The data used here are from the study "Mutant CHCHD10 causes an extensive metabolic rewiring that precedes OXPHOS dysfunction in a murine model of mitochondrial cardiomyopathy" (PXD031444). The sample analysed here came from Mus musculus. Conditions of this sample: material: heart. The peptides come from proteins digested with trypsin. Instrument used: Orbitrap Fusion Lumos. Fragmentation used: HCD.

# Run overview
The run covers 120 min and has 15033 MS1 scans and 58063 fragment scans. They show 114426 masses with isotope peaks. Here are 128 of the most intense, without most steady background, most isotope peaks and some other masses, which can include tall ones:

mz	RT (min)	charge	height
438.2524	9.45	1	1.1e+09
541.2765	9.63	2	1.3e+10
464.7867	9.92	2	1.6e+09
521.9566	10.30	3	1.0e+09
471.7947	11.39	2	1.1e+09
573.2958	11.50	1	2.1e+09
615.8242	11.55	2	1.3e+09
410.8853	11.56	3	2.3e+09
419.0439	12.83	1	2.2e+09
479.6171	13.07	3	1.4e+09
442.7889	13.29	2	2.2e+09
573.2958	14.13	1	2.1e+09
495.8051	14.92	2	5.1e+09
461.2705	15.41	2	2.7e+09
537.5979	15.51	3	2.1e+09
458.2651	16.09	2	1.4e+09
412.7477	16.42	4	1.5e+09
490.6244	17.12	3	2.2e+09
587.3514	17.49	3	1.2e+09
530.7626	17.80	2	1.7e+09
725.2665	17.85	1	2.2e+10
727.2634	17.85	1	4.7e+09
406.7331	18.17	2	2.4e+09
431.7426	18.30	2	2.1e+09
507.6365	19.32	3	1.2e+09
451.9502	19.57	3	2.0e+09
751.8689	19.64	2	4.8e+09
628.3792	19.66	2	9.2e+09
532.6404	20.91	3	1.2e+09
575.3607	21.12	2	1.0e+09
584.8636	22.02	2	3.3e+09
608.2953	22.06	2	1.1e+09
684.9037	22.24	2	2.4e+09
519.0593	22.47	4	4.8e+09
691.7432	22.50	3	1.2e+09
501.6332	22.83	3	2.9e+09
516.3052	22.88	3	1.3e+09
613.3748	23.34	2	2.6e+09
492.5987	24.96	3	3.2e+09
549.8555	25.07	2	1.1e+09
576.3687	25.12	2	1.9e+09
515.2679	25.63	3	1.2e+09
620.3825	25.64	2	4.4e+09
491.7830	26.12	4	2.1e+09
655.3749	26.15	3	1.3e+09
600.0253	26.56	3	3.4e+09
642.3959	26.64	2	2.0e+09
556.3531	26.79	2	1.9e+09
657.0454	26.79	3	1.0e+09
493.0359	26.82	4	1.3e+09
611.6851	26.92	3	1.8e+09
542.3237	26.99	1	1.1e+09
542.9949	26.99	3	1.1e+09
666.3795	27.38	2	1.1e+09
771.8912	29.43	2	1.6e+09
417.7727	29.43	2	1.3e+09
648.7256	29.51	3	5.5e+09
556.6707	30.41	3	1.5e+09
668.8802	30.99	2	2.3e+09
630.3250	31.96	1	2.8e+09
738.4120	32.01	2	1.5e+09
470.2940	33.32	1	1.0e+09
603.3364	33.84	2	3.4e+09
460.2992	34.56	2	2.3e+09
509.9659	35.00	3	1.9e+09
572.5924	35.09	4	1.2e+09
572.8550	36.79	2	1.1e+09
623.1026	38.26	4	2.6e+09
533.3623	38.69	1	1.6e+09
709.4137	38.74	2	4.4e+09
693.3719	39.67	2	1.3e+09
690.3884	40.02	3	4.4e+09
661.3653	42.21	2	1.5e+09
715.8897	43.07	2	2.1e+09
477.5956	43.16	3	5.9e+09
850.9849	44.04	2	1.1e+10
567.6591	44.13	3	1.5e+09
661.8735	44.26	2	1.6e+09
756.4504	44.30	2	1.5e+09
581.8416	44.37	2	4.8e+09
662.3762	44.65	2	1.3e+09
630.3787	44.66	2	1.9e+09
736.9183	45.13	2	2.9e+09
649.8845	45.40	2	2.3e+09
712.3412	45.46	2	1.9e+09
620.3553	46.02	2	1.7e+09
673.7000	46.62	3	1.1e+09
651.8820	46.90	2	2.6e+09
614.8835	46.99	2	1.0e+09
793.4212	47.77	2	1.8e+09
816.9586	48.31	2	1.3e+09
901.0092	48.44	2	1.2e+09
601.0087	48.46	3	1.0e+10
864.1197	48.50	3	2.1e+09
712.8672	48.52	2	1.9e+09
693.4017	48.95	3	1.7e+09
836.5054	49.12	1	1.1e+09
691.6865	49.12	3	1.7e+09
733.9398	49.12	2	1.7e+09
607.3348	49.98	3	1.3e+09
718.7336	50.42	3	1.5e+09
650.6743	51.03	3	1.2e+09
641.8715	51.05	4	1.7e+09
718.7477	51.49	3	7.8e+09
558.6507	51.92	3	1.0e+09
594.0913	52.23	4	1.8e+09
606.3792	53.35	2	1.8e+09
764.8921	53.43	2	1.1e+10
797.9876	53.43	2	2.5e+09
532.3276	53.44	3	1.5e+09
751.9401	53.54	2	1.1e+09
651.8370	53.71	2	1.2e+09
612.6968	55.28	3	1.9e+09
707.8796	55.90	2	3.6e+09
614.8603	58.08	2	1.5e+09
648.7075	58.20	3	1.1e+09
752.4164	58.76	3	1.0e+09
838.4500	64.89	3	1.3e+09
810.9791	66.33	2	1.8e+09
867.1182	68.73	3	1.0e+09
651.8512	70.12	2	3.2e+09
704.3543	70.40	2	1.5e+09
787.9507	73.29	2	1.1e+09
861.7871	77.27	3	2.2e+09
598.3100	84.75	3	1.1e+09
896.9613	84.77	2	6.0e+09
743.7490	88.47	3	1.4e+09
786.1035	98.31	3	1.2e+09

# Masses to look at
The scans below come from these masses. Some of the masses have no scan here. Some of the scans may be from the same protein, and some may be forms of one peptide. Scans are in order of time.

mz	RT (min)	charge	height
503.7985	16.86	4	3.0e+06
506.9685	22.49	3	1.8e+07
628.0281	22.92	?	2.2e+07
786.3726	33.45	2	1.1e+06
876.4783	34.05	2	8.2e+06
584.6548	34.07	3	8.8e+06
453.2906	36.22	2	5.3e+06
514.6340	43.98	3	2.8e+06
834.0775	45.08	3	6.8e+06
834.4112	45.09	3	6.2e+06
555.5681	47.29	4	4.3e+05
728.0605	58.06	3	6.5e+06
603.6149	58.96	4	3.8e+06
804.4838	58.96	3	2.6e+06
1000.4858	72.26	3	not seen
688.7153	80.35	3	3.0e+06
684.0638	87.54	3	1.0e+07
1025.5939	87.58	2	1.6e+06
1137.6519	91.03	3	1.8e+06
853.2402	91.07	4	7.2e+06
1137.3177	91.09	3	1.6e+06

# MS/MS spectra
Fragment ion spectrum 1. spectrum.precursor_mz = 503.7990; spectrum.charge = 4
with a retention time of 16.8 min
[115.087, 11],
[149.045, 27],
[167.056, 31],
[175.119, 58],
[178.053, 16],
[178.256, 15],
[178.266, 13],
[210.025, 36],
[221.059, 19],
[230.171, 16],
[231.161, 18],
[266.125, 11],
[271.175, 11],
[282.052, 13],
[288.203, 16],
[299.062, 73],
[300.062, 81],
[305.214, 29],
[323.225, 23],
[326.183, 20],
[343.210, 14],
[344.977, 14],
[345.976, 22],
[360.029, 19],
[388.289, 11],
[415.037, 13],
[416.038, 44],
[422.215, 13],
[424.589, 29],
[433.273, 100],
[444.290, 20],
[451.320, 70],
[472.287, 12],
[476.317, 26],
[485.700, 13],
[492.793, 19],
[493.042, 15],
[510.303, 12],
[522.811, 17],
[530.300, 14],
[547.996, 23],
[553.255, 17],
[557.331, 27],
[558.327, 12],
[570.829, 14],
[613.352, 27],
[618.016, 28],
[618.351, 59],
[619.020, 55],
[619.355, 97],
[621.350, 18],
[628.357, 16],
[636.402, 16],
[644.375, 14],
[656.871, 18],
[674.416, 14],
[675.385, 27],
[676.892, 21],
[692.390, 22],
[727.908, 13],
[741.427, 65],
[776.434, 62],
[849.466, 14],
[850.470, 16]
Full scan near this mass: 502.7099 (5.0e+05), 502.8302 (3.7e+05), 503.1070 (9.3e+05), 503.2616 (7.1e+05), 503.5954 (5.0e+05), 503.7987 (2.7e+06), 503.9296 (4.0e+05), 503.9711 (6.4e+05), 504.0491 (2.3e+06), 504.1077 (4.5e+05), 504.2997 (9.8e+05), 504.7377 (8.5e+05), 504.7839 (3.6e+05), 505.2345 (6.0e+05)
Candidate: [TMTpro]-RPAAATATARPSTLPAR - 99%
Source protein: Microtubule-associated protein 4 (Map4, P27546)
Fragment assignments:
- 175.119: y1
- 343.210: y3
- 644.375: y6
- 741.427: y7
- 570.829: y11 2+
- 621.350: y12 2+
- 656.871: y13 2+
- 692.390: y14 2+
- 727.908: y15 2+
- 776.434: y16 2+
- 231.161: b1 2+
- 472.287: b7 2+
- 522.811: b8 2+
- 558.327: b9 2+
- 424.589: b10 3+
- 613.352: b16 3+
- 326.183: y3-NH3
- 271.175: b2-NH3 2+
- 305.214: intact tag

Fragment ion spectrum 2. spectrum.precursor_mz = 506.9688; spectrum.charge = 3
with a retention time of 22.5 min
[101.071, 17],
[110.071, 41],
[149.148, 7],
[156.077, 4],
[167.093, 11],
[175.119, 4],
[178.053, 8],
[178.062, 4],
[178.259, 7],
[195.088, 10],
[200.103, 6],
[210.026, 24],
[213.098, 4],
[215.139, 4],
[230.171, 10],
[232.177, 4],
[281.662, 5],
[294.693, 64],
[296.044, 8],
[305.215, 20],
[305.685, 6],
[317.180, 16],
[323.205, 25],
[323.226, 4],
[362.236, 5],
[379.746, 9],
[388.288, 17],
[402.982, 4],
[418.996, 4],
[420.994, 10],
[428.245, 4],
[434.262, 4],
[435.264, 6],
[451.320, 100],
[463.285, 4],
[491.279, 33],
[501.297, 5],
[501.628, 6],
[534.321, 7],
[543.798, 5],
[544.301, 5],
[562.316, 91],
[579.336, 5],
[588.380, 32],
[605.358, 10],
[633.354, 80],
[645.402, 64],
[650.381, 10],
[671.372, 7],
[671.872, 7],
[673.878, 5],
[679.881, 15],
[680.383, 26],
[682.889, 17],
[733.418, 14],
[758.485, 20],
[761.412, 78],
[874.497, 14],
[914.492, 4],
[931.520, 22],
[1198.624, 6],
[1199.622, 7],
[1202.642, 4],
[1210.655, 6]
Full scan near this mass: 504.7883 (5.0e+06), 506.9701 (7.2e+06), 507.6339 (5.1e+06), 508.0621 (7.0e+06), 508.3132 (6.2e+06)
Candidate: [TMTpro]-GEAAQLGHK[TMTpro] - 99%
Source protein: Talin-2 (Tln2, Q71LX4)
Fragment assignments:
- 451.320: y1
- 588.380: y2
- 294.693: y2 2+
- 645.402: y3
- 323.205: y3 2+
- 758.485: y4
- 379.746: y4 2+
- 579.336: y8 2+
- 362.236: b1
- 491.279: b2
- 562.316: b3
- 633.354: b4
- 761.412: b5
- 874.497: b6
- 931.520: b7
- 435.264: y5-NH3 2+
- 544.301: b3-H2O
- 914.492: b7-NH3
- 463.285: a2
- 534.321: a3
- 605.358: a4
- 733.418: a5
- 501.297: prec-NH3 3+
- 167.093: internal GH-CO
- 195.088: internal GH
- 200.103: internal AQ
- 101.071: Imm-Q
- 110.071: Imm-H
- 305.215: intact tag
- 501.628: prec-NH3 3+ M+1

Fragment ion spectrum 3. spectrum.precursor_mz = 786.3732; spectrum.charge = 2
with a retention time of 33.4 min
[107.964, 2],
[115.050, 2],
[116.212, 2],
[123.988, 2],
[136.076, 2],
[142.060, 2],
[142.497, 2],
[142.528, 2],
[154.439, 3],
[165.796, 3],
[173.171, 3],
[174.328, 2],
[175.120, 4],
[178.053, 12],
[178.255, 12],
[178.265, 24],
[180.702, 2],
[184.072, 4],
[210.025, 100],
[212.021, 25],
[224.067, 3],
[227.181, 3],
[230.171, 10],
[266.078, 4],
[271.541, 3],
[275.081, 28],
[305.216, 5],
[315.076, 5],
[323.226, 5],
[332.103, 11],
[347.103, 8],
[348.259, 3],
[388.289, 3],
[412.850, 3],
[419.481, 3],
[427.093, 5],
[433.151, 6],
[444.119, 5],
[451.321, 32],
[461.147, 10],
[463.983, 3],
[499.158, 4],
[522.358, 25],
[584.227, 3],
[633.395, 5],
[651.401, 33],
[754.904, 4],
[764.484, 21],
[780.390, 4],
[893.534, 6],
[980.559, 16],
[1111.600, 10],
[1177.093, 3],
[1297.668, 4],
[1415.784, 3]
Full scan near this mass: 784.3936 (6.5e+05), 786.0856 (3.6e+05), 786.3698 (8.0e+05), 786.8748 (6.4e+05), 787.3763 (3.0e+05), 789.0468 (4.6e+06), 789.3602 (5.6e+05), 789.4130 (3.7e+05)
Candidate: NC[Carbamidomethyl]GEMSEIEAK[TMTpro] - 99%
Source protein: Talin-2 (Tln2, Q71LX4)
Fragment assignments:
- 451.321: y1
- 522.358: y2
- 651.401: y3
- 764.484: y4
- 893.534: y5
- 980.559: y6
- 1111.600: y7
- 1297.668: y9
- 275.081: b2
- 332.103: b3
- 461.147: b4
- 633.395: y3-H2O
- 315.076: b3-NH3
- 444.119: b4-NH3
- 433.151: a4
- 347.103: internal C[Carbamidomethyl]GE
- 305.216: intact tag

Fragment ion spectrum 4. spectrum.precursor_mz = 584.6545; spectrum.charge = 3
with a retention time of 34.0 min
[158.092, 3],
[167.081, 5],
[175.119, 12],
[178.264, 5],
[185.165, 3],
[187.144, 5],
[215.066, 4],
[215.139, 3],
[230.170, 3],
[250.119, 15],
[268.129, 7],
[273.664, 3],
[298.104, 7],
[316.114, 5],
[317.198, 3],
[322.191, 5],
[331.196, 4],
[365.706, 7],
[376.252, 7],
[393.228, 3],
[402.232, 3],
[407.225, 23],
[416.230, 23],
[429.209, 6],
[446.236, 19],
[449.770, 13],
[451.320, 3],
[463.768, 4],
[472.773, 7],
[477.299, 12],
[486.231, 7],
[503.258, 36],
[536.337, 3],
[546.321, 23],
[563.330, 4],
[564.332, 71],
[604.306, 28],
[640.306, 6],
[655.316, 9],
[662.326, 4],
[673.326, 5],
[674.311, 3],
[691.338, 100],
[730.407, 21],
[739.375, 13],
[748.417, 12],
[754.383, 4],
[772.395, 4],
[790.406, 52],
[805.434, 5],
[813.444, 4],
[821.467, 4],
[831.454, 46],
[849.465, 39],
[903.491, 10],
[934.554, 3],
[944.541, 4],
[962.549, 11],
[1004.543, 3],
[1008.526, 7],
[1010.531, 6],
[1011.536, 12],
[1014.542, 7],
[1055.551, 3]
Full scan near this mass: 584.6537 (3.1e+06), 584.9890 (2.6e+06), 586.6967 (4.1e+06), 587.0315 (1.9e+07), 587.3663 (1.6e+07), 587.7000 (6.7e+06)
Candidate: [TMTpro]-ATSPSTLVSTGPSSR - 99%
Source protein: Microtubule-associated protein 4 (Map4, P27546)
Fragment assignments:
- 175.119: y1
- 446.236: y4
- 503.258: y5
- 604.306: y6
- 691.338: y7
- 790.406: y8
- 903.491: y9
- 1004.543: y10
- 376.252: b1
- 477.299: b2
- 564.332: b3
- 748.417: b5
- 849.465: b6
- 962.549: b7
- 158.092: y1-NH3
- 429.209: y4-NH3
- 486.231: y5-NH3
- 673.326: y7-H2O
- 674.311: y7-NH3
- 772.395: y8-H2O
- 546.321: b3-H2O
- 730.407: b5-H2O
- 831.454: b6-H2O
- 944.541: b7-H2O
- 536.337: a3
- 821.467: a6
- 934.554: a7
- 187.144: internal TL-CO
- 215.139: internal TL

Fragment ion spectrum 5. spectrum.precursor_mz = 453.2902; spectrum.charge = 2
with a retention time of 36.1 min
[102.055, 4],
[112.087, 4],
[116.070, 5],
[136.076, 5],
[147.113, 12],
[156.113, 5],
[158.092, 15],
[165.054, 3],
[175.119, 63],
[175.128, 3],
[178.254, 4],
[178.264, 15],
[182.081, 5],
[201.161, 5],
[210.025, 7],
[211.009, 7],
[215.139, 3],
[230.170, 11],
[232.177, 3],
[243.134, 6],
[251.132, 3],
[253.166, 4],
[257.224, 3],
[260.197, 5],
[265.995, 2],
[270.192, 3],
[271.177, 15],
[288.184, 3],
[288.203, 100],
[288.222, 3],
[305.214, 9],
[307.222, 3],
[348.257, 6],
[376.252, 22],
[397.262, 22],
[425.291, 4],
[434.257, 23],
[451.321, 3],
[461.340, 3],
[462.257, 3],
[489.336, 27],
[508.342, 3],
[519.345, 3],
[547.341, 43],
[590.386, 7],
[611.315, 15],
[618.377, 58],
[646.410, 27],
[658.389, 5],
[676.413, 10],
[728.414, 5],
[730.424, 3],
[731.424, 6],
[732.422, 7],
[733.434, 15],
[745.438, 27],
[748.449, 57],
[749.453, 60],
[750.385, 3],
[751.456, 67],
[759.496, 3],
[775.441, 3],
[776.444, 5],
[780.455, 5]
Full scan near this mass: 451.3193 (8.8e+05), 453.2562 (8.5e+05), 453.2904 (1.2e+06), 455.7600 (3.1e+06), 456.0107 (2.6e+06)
Candidate: no reliable match

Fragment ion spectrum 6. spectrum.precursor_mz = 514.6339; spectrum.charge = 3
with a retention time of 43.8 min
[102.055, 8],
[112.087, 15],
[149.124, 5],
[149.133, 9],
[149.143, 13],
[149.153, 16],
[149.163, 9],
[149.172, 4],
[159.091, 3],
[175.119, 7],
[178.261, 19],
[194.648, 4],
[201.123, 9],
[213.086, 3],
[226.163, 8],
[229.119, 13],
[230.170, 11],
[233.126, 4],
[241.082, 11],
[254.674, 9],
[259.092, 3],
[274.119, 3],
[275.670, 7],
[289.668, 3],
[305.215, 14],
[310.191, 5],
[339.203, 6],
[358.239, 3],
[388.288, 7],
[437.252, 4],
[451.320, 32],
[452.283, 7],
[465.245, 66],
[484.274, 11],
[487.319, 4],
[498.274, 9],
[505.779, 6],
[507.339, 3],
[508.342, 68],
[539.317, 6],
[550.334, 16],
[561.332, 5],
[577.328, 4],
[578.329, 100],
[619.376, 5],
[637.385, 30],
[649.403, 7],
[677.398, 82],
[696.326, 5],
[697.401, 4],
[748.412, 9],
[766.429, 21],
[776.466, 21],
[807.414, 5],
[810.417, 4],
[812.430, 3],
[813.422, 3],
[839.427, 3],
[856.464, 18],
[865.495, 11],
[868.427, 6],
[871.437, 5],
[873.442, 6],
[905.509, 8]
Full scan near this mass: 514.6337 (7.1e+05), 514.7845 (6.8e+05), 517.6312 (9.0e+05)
Candidate: [TMTpro]-C[Carbamidomethyl]IVVEEGK[TMTpro] - 99%
Source protein: Destrin (Dstn, Q9R0P5)
Fragment assignments:
- 451.320: y1
- 226.163: y1 2+
- 508.342: y2
- 254.674: y2 2+
- 637.385: y3
- 766.429: y4
- 865.495: y5
- 465.245: b1
- 578.329: b2
- 677.398: b3
- 776.466: b4
- 905.509: b5
- 619.376: y3-H2O
- 310.191: y3-H2O 2+
- 748.412: y4-H2O
- 437.252: a1
- 550.334: a2
- 649.403: a3
- 201.123: internal VE-CO
- 229.119: internal VE
- 241.082: internal EE-H2O
- 259.092: internal EE
- 102.055: Imm-E
- 305.215: intact tag

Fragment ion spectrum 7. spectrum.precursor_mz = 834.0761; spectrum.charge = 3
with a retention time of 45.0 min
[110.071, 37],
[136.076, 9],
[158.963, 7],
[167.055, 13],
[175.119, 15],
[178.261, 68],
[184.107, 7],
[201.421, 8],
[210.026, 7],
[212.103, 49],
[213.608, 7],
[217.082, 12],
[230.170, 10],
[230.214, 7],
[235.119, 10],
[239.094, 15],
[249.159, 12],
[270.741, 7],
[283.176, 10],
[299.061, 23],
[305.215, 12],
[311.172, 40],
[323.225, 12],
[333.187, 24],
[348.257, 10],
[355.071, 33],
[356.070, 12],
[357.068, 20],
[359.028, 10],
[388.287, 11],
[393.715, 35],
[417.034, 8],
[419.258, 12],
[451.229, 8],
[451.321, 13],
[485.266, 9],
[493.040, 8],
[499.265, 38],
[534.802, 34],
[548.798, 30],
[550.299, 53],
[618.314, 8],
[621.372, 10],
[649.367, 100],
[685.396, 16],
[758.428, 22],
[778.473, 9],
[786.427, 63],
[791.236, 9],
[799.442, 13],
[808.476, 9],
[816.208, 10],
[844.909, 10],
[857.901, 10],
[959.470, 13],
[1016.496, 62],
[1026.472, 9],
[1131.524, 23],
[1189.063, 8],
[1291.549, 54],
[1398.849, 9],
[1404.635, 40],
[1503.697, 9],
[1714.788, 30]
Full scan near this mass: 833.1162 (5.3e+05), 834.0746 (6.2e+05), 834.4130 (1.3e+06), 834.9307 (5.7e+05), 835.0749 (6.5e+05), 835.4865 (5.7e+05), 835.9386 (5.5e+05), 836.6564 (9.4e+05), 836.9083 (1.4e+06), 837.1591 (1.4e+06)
Candidate: [TMTpro]-NMVHPNVIC[Carbamidomethyl]DGC[Carbamidomethyl]NGPVVGTR - 99%
Source protein: Isoform 2 of Sequestosome-1 (Sqstm1, Q64337-2) (or a close relative)
Fragment assignments:
- 175.119: y1
- 333.187: y3
- 685.396: y7
- 799.442: y8
- 959.470: y9
- 1016.496: y10
- 1131.524: y11
- 1291.549: y12
- 1404.635: y13
- 1503.697: y14
- 1714.788: y16
- 857.901: y16 2+
- 419.258: b1
- 550.299: b2
- 649.367: b3
- 786.427: b4
- 393.715: b4 2+
- 499.265: b6 2+
- 548.798: b7 2+
- 1026.472: b16-NH3 2+
- 621.372: a3
- 758.428: a4
- 184.107: internal PN-CO
- 212.103: internal PN
- 235.119: internal HP
- 311.172: internal PNV
- 110.071: Imm-H
- 305.215: intact tag

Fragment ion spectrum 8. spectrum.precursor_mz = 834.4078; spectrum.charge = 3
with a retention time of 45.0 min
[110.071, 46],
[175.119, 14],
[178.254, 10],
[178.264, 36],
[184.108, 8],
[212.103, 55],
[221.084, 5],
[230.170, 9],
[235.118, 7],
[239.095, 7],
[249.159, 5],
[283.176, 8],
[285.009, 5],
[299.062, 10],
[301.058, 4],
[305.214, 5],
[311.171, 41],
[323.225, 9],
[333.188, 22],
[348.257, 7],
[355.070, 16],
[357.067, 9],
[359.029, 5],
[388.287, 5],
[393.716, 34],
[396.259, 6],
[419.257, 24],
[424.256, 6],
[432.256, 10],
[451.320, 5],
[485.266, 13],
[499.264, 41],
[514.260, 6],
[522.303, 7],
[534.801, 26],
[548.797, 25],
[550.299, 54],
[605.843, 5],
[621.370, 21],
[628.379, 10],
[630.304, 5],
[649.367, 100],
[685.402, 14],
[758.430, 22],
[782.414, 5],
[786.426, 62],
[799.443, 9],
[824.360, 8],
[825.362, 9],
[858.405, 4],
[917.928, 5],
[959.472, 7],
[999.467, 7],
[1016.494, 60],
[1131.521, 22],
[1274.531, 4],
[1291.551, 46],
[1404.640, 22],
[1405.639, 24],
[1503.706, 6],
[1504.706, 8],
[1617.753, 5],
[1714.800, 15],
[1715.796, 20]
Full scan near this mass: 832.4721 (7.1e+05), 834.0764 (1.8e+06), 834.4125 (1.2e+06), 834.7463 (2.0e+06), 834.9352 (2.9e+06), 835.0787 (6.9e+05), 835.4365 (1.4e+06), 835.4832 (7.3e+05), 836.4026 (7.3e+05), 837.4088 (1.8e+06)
Candidate: [TMTpro]-NMVHPNVIC[Carbamidomethyl]DGC[Carbamidomethyl]NGPVVGTR picked at isotope +1 - 90%
Source protein: Isoform 2 of Sequestosome-1 (Sqstm1, Q64337-2) (or a close relative)
Fragment assignments:
- 175.119: y1
- 333.188: y3
- 432.256: y4
- 628.379: y6
- 685.402: y7
- 799.443: y8
- 959.472: y9
- 1016.494: y10
- 1131.521: y11
- 1291.551: y12
- 1404.640: y13
- 1503.706: y14
- 1617.753: y15
- 1714.800: y16
- 419.257: b1
- 550.299: b2
- 649.367: b3
- 786.426: b4
- 393.716: b4 2+
- 499.264: b6 2+
- 548.797: b7 2+
- 782.414: y8-NH3
- 999.467: y10-NH3
- 1274.531: y12-NH3
- 917.928: y17-NH3 2+
- 522.303: a2
- 621.370: a3
- 758.430: a4
- 184.108: internal PN-CO
- 212.103: internal PN
- 235.118: internal HP
- 311.171: internal PNV
- 424.256: internal PNVI
- 110.071: Imm-H
- 305.214: intact tag
- 1405.639: y13 M+1
- 1504.706: y14 M+1
- 1715.796: y16 M+1

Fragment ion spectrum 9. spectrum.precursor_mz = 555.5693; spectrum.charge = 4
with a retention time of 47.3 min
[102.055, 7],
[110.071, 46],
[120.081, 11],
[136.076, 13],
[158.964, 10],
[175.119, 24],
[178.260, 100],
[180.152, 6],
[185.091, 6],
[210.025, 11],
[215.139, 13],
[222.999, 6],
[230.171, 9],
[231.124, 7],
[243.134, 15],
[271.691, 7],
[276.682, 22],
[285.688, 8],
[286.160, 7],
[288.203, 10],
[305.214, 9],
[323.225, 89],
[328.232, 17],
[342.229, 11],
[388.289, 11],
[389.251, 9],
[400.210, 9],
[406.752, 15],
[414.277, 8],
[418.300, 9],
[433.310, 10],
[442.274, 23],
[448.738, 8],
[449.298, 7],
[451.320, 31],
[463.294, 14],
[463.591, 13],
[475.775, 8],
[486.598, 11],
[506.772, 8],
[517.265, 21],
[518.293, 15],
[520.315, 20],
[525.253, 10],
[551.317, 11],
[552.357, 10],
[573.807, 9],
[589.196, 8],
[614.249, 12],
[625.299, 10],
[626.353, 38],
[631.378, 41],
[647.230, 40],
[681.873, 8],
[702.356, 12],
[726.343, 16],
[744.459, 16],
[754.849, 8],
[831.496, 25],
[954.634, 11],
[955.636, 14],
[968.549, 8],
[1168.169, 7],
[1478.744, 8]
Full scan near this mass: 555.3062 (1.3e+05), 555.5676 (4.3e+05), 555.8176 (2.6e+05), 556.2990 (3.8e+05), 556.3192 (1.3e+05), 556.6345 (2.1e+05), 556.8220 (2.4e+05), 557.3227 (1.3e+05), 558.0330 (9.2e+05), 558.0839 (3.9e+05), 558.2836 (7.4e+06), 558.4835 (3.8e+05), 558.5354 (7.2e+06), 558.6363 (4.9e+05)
Candidate: [TMTpro]-KHLEINPDHSIIETLR - 98%
Source protein: Heat shock protein HSP 90-alpha (Hsp90aa1, P07901)
Fragment assignments:
- 175.119: y1
- 288.203: y2
- 389.251: y3
- 518.293: y4
- 631.378: y5
- 744.459: y6
- 831.496: y7
- 968.549: y8
- 433.310: b1
- 285.688: b2 2+
- 342.229: b3 2+
- 406.752: b4 2+
- 463.294: b5 2+
- 520.315: b6 2+
- 626.353: b8 2+
- 463.591: b9 3+
- 475.775: y8-H2O 2+
- 552.357: b2-H2O
- 276.682: b2-H2O 2+
- 551.317: prec-NH3 4+
- 102.055: Imm-E
- 110.071: Imm-H
- 305.214: intact tag

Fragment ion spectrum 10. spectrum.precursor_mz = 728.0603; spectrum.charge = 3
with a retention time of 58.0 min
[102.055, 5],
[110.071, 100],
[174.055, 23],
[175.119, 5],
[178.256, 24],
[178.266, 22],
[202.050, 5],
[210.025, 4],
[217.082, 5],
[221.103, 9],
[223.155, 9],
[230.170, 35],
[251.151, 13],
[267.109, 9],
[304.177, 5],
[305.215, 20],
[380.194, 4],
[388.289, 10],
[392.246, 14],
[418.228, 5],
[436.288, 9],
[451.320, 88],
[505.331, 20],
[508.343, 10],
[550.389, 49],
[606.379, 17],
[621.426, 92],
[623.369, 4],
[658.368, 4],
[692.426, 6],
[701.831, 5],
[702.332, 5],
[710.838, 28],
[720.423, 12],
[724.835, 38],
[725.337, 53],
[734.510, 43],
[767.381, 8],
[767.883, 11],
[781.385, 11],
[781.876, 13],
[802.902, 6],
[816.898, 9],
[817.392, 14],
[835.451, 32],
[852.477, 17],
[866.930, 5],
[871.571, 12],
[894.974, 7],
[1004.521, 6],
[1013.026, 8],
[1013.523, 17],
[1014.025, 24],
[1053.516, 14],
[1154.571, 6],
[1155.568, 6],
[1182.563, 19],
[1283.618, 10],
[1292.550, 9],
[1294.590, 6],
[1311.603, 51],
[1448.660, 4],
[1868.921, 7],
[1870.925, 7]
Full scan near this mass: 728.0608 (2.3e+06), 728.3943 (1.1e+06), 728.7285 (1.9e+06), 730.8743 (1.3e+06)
Candidate: [TMTpro]-SLTNDW[Dioxidation]EEHLAVK[TMTpro] - 90%
Source protein: Heat shock protein HSP 90-alpha (Hsp90aa1, P07901)
Fragment assignments:
- 451.320: y1
- 550.389: y2
- 621.426: y3
- 734.510: y4
- 871.571: y5
- 436.288: y5 2+
- 392.246: b1
- 505.331: b2
- 606.379: b3
- 720.423: b4
- 835.451: b5
- 1053.516: b6
- 1182.563: b7
- 1311.603: b8
- 1448.660: b9
- 724.835: b9 2+
- 816.898: b11 2+
- 692.426: a4
- 1154.571: a7
- 223.155: internal HL-CO
- 251.151: internal HL
- 267.109: internal EH
- 380.194: internal EHL
- 102.055: Imm-E
- 110.071: Imm-H
- 305.215: intact tag
- 725.337: b9 2+ M+1
- 817.392: b11 2+ M+1
- 1155.568: a7 M+1

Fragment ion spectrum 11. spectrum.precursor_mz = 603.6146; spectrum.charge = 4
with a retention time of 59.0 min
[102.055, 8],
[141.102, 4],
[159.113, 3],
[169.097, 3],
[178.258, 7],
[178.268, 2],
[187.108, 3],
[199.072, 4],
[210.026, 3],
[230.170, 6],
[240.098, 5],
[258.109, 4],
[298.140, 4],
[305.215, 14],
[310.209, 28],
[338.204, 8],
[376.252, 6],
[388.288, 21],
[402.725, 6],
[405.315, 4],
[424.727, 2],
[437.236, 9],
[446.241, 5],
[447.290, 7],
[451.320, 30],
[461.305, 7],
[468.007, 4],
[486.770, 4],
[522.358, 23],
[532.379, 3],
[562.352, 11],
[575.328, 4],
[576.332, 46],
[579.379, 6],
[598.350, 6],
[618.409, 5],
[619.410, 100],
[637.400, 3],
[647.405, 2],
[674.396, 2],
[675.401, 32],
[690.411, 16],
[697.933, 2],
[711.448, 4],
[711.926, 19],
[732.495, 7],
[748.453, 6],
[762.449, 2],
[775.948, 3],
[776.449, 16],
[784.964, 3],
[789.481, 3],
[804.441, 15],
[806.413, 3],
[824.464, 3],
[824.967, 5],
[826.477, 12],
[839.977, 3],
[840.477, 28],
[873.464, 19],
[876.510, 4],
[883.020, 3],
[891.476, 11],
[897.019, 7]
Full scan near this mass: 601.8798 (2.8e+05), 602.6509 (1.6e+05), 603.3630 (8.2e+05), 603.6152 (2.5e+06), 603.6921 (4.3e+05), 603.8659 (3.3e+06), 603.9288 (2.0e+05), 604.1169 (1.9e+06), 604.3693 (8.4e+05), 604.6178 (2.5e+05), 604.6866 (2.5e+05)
Candidate: [TMTpro]-AAEVESVK[TMTpro]EQLPAK[TMTpro] - 99%
Source protein: Microtubule-associated protein 4 (Map4, P27546)
Fragment assignments:
- 451.320: y1
- 522.358: y2
- 619.410: y3
- 310.209: y3 2+
- 732.495: y4
- 711.448: y7 2+
- 376.252: b1
- 447.290: b2
- 576.332: b3
- 675.401: b4
- 804.441: b5
- 891.476: b6
- 711.926: b8 2+
- 776.449: b9 2+
- 840.477: b10 2+
- 897.019: b11 2+
- 873.464: b6-H2O
- 647.405: a4
- 141.102: internal PA-CO
- 159.113: internal SV-CO
- 169.097: internal PA
- 187.108: internal SV
- 240.098: internal EQ-H2O
- 258.109: internal EQ
- 532.379: internal VK[TMTpro]
- 562.352: internal K[TMTpro]E
- 690.411: internal K[TMTpro]EQ
- 748.453: internal ESVK[TMTpro]
- 789.481: internal VK[TMTpro]EQ
- 102.055: Imm-E
- 305.215: intact tag

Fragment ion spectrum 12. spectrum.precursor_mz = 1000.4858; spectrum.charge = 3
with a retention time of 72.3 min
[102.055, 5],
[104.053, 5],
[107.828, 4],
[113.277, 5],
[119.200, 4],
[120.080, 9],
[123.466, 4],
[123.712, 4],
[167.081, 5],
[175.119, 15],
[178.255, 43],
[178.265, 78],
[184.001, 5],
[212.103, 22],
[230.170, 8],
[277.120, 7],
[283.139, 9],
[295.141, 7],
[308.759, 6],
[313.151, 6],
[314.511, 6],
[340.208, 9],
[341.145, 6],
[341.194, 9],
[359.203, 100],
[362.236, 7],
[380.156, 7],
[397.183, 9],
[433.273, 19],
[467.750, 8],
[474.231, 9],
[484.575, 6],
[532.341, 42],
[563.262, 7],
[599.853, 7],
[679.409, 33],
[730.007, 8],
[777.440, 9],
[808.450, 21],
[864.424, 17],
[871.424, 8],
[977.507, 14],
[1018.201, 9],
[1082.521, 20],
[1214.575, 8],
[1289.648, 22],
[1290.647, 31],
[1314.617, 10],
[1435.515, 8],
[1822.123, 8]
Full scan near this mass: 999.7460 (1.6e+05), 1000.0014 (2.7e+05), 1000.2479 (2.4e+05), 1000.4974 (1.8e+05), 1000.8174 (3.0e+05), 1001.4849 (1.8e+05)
Candidate: [TMTpro]-GAVFEGC[Carbamidomethyl]GMTPNANPSQIYNIDPSR - 99%
Source protein: Serine--tRNA ligase, mitochondrial (Sars2, Q9JJL8)
Fragment assignments:
- 175.119: y1
- 359.203: y3
- 474.231: y4
- 864.424: y7
- 977.507: y8
- 1289.648: y11
- 362.236: b1
- 433.273: b2
- 532.341: b3
- 679.409: b4
- 808.450: b5
- 1082.521: b8
- 1314.617: b10
- 341.194: y3-H2O
- 212.103: internal PN
- 277.120: internal FE
- 283.139: internal PNA
- 295.141: internal TPN-H2O
- 313.151: internal TPN
- 397.183: internal PNAN
- 102.055: Imm-E
- 104.053: Imm-M
- 120.080: Imm-F
- 1290.647: y11 M+1

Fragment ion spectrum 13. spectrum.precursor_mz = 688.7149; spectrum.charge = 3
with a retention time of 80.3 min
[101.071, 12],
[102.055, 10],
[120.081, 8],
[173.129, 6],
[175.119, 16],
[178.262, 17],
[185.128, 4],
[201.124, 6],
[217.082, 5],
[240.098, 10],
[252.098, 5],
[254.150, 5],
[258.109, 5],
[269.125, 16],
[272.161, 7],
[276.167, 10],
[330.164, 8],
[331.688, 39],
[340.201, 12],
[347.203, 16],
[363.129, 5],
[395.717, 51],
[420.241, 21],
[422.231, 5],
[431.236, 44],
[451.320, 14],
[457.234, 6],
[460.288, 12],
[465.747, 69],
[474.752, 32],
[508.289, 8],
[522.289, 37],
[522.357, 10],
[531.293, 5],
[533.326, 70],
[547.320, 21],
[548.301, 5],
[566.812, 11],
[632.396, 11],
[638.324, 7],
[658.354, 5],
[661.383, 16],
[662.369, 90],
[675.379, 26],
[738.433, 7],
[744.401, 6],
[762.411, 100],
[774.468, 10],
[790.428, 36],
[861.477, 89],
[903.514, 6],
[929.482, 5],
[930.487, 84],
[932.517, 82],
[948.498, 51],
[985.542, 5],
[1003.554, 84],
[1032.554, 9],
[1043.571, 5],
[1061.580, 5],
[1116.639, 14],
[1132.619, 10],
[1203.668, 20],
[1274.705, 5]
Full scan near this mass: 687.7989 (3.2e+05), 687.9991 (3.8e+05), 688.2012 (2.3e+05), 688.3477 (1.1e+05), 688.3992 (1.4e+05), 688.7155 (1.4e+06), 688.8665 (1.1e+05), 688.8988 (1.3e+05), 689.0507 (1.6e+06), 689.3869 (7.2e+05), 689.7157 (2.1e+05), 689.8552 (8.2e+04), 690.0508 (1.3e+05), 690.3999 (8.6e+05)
Candidate: [TMTpro]-DIEQASLAAVSQSLATR - 99%
Source protein: Talin-2 (Tln2, Q71LX4)
Fragment assignments:
- 175.119: y1
- 276.167: y2
- 347.203: y3
- 460.288: y4
- 547.320: y5
- 675.379: y6
- 762.411: y7
- 932.517: y9
- 1003.554: y10
- 1116.639: y11
- 1274.705: y13
- 420.241: b1
- 533.326: b2
- 662.369: b3
- 790.428: b4
- 948.498: b6
- 1061.580: b7
- 1132.619: b8
- 658.354: y6-NH3
- 744.401: y7-H2O
- 985.542: y10-H2O
- 930.487: b6-H2O
- 1043.571: b7-H2O
- 173.129: internal SL-CO
- 185.128: internal LA
- 201.124: internal SL
- 240.098: internal EQ-H2O
- 254.150: internal ASL-H2O
- 258.109: internal EQ
- 272.161: internal ASL
- 101.071: Imm-Q
- 102.055: Imm-E

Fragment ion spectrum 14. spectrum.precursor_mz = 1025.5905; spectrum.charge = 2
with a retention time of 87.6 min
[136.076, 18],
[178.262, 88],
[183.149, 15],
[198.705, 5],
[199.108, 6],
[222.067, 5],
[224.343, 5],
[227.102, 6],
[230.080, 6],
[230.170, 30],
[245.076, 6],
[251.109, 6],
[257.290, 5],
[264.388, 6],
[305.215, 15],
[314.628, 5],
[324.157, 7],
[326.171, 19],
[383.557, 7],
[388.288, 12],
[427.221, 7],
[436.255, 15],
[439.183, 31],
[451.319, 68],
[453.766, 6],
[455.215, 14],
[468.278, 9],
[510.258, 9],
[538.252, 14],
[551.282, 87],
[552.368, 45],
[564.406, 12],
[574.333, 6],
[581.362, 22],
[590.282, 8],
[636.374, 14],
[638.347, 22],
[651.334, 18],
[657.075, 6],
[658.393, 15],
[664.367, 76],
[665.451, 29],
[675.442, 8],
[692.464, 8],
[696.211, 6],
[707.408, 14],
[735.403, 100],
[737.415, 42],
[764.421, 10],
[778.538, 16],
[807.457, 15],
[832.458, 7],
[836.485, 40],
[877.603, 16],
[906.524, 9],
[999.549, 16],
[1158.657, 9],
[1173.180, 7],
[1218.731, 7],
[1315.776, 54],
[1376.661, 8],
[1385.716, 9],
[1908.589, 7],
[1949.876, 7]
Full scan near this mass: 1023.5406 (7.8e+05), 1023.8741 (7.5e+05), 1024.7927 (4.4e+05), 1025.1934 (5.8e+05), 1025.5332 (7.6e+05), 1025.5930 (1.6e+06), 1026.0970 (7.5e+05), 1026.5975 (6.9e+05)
Candidate: [TMTpro]-MDLAPPEDVLLTK[TMTpro] - 99%
Source protein: Microtubule-associated protein 4 (Map4, P27546)
Fragment assignments:
- 451.319: y1
- 552.368: y2
- 665.451: y3
- 778.538: y4
- 877.603: y5
- 1218.731: y8
- 1315.776: y9
- 658.393: y9 2+
- 436.255: b1
- 551.282: b2
- 664.367: b3
- 735.403: b4
- 832.458: b5
- 636.374: a3
- 707.408: a4
- 199.108: internal PE-CO
- 227.102: internal PE
- 245.076: internal ED
- 324.157: internal PPE
- 439.183: internal PPED
- 538.252: internal PPEDV
- 651.334: internal PPEDVL
- 305.215: intact tag
Likely co-fragmented peptide: [TMTpro]-GFEVVYM[Oxidation]TEPIDEYC[Carbamidomethyl]VQQLK[TMTpro], 3+, precursor 1024.86. Ions: y2 564.406, b3 638.347, y3 692.464, b4 737.415, b5 836.485, b6 999.549

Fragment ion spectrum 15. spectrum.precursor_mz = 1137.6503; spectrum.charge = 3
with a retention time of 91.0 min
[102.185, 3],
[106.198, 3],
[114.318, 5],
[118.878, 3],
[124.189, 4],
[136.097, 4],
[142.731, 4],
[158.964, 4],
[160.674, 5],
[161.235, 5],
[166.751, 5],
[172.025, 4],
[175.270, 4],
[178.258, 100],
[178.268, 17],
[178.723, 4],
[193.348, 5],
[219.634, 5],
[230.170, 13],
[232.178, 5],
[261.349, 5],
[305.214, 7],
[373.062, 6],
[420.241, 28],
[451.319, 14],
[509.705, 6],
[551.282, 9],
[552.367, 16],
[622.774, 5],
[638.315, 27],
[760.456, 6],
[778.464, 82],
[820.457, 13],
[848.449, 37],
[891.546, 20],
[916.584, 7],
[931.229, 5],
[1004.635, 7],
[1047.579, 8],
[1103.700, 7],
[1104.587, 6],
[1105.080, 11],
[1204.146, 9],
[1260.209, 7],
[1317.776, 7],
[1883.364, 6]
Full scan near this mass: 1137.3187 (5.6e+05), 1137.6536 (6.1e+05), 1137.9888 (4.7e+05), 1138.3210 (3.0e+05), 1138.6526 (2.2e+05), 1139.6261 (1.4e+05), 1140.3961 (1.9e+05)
Candidate: [TMTpro]-DMSPLPESEVTLGK[TMTpro]DVVILPETK[TMTpro] picked at isotope +1 - 99%
Source protein: Microtubule-associated protein 4 (Map4, P27546)
Fragment assignments:
- 451.319: y1
- 552.367: y2
- 778.464: y4
- 891.546: y5
- 1004.635: y6
- 1103.700: y7
- 420.241: b1
- 551.282: b2
- 638.315: b3
- 848.449: b5
- 1104.587: b15 2+
- 1260.209: b18 2+
- 760.456: y4-H2O
- 820.457: a5
- 305.214: intact tag
- 1105.080: b15 2+ M+1

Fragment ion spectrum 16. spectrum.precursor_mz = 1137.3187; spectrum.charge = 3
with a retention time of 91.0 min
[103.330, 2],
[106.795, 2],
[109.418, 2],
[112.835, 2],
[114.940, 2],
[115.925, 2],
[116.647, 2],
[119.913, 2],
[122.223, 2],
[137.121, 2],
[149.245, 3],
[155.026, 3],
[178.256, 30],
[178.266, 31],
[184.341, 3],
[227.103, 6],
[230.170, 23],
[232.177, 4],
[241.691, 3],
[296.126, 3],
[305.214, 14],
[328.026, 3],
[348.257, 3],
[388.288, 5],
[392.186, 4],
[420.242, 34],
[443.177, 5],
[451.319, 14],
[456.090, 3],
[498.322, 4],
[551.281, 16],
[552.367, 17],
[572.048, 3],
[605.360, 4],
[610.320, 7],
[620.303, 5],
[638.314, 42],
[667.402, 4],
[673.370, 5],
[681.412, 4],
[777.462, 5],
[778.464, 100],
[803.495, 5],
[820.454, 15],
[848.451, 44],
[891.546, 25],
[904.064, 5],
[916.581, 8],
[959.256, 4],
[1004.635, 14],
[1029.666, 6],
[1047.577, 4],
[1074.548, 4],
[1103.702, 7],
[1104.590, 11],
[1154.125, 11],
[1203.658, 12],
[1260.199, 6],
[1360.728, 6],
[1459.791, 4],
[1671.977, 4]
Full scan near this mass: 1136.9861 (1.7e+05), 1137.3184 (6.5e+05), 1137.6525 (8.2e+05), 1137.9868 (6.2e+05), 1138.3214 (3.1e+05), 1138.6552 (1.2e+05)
Candidate: [TMTpro]-DMSPLPESEVTLGK[TMTpro]DVVILPETK[TMTpro] - 99%
Source protein: Microtubule-associated protein 4 (Map4, P27546)
Fragment assignments:
- 451.319: y1
- 552.367: y2
- 681.412: y3
- 778.464: y4
- 891.546: y5
- 1004.635: y6
- 1103.702: y7
- 904.064: y11 2+
- 420.242: b1
- 551.281: b2
- 638.314: b3
- 848.451: b5
- 1074.548: b7
- 1104.590: b15 2+
- 1154.125: b16 2+
- 1203.658: b17 2+
- 1260.199: b18 2+
- 620.303: b3-H2O
- 610.320: a3
- 820.454: a5
- 227.103: internal PE
- 443.177: internal PESE
- 605.360: internal GK[TMTpro]D
- 305.214: intact tag

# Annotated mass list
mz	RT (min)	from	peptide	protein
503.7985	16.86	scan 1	[TMTpro]-RPAAATATARPSTLPAR	Map4
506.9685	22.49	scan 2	[TMTpro]-GEAAQLGHK[TMTpro]	Tln2
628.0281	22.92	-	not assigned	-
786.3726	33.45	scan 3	NC[Carbamidomethyl]GEMSEIEAK[TMTpro]	Tln2
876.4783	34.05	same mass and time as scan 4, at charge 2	[TMTpro]-ATSPSTLVSTGPSSR	Map4
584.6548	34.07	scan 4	[TMTpro]-ATSPSTLVSTGPSSR	Map4
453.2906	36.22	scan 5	not assigned	-
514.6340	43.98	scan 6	[TMTpro]-C[Carbamidomethyl]IVVEEGK[TMTpro]	Dstn
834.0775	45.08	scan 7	[TMTpro]-NMVHPNVIC[Carbamidomethyl]DGC[Carbamidomethyl]NGPVVGTR	Sqstm1 (or a close relative)
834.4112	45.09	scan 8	[TMTpro]-NMVHPNVIC[Carbamidomethyl]DGC[Carbamidomethyl]NGPVVGTR picked at isotope +1	Sqstm1 (or a close relative)
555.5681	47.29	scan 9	[TMTpro]-KHLEINPDHSIIETLR	Hsp90aa1
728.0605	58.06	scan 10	[TMTpro]-SLTNDW[Dioxidation]EEHLAVK[TMTpro]	Hsp90aa1
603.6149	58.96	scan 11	[TMTpro]-AAEVESVK[TMTpro]EQLPAK[TMTpro]	Map4
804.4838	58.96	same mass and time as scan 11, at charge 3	[TMTpro]-AAEVESVK[TMTpro]EQLPAK[TMTpro]	Map4
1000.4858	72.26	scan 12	[TMTpro]-GAVFEGC[Carbamidomethyl]GMTPNANPSQIYNIDPSR	Sars2
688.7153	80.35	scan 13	[TMTpro]-DIEQASLAAVSQSLATR	Tln2
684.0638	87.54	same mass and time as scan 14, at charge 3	[TMTpro]-MDLAPPEDVLLTK[TMTpro]	Map4
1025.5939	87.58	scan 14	[TMTpro]-MDLAPPEDVLLTK[TMTpro]	Map4
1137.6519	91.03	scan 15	[TMTpro]-DMSPLPESEVTLGK[TMTpro]DVVILPETK[TMTpro] picked at isotope +1	Map4
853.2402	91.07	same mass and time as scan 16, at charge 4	[TMTpro]-DMSPLPESEVTLGK[TMTpro]DVVILPETK[TMTpro]	Map4
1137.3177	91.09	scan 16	[TMTpro]-DMSPLPESEVTLGK[TMTpro]DVVILPETK[TMTpro]	Map4

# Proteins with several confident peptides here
- Scans 1, 4, 11, 14, 15 and 16: 5 peptides of Microtubule-associated protein 4 (Map4, P27546). These scans cover residues 226-239, 357-369, 473-495, 726-742 and 783-797 of its 1125 residues.
- Scans 2, 3 and 13: 3 peptides of Talin-2 (Tln2, Q71LX4). These scans cover residues 288-298, 1677-1693 and 1725-1733 of its 2375 residues.
- Scans 9 and 10: 2 peptides of Heat shock protein HSP 90-alpha (Hsp90aa1, P07901). These scans cover residues 316-328 and 633-648 of its 733 residues.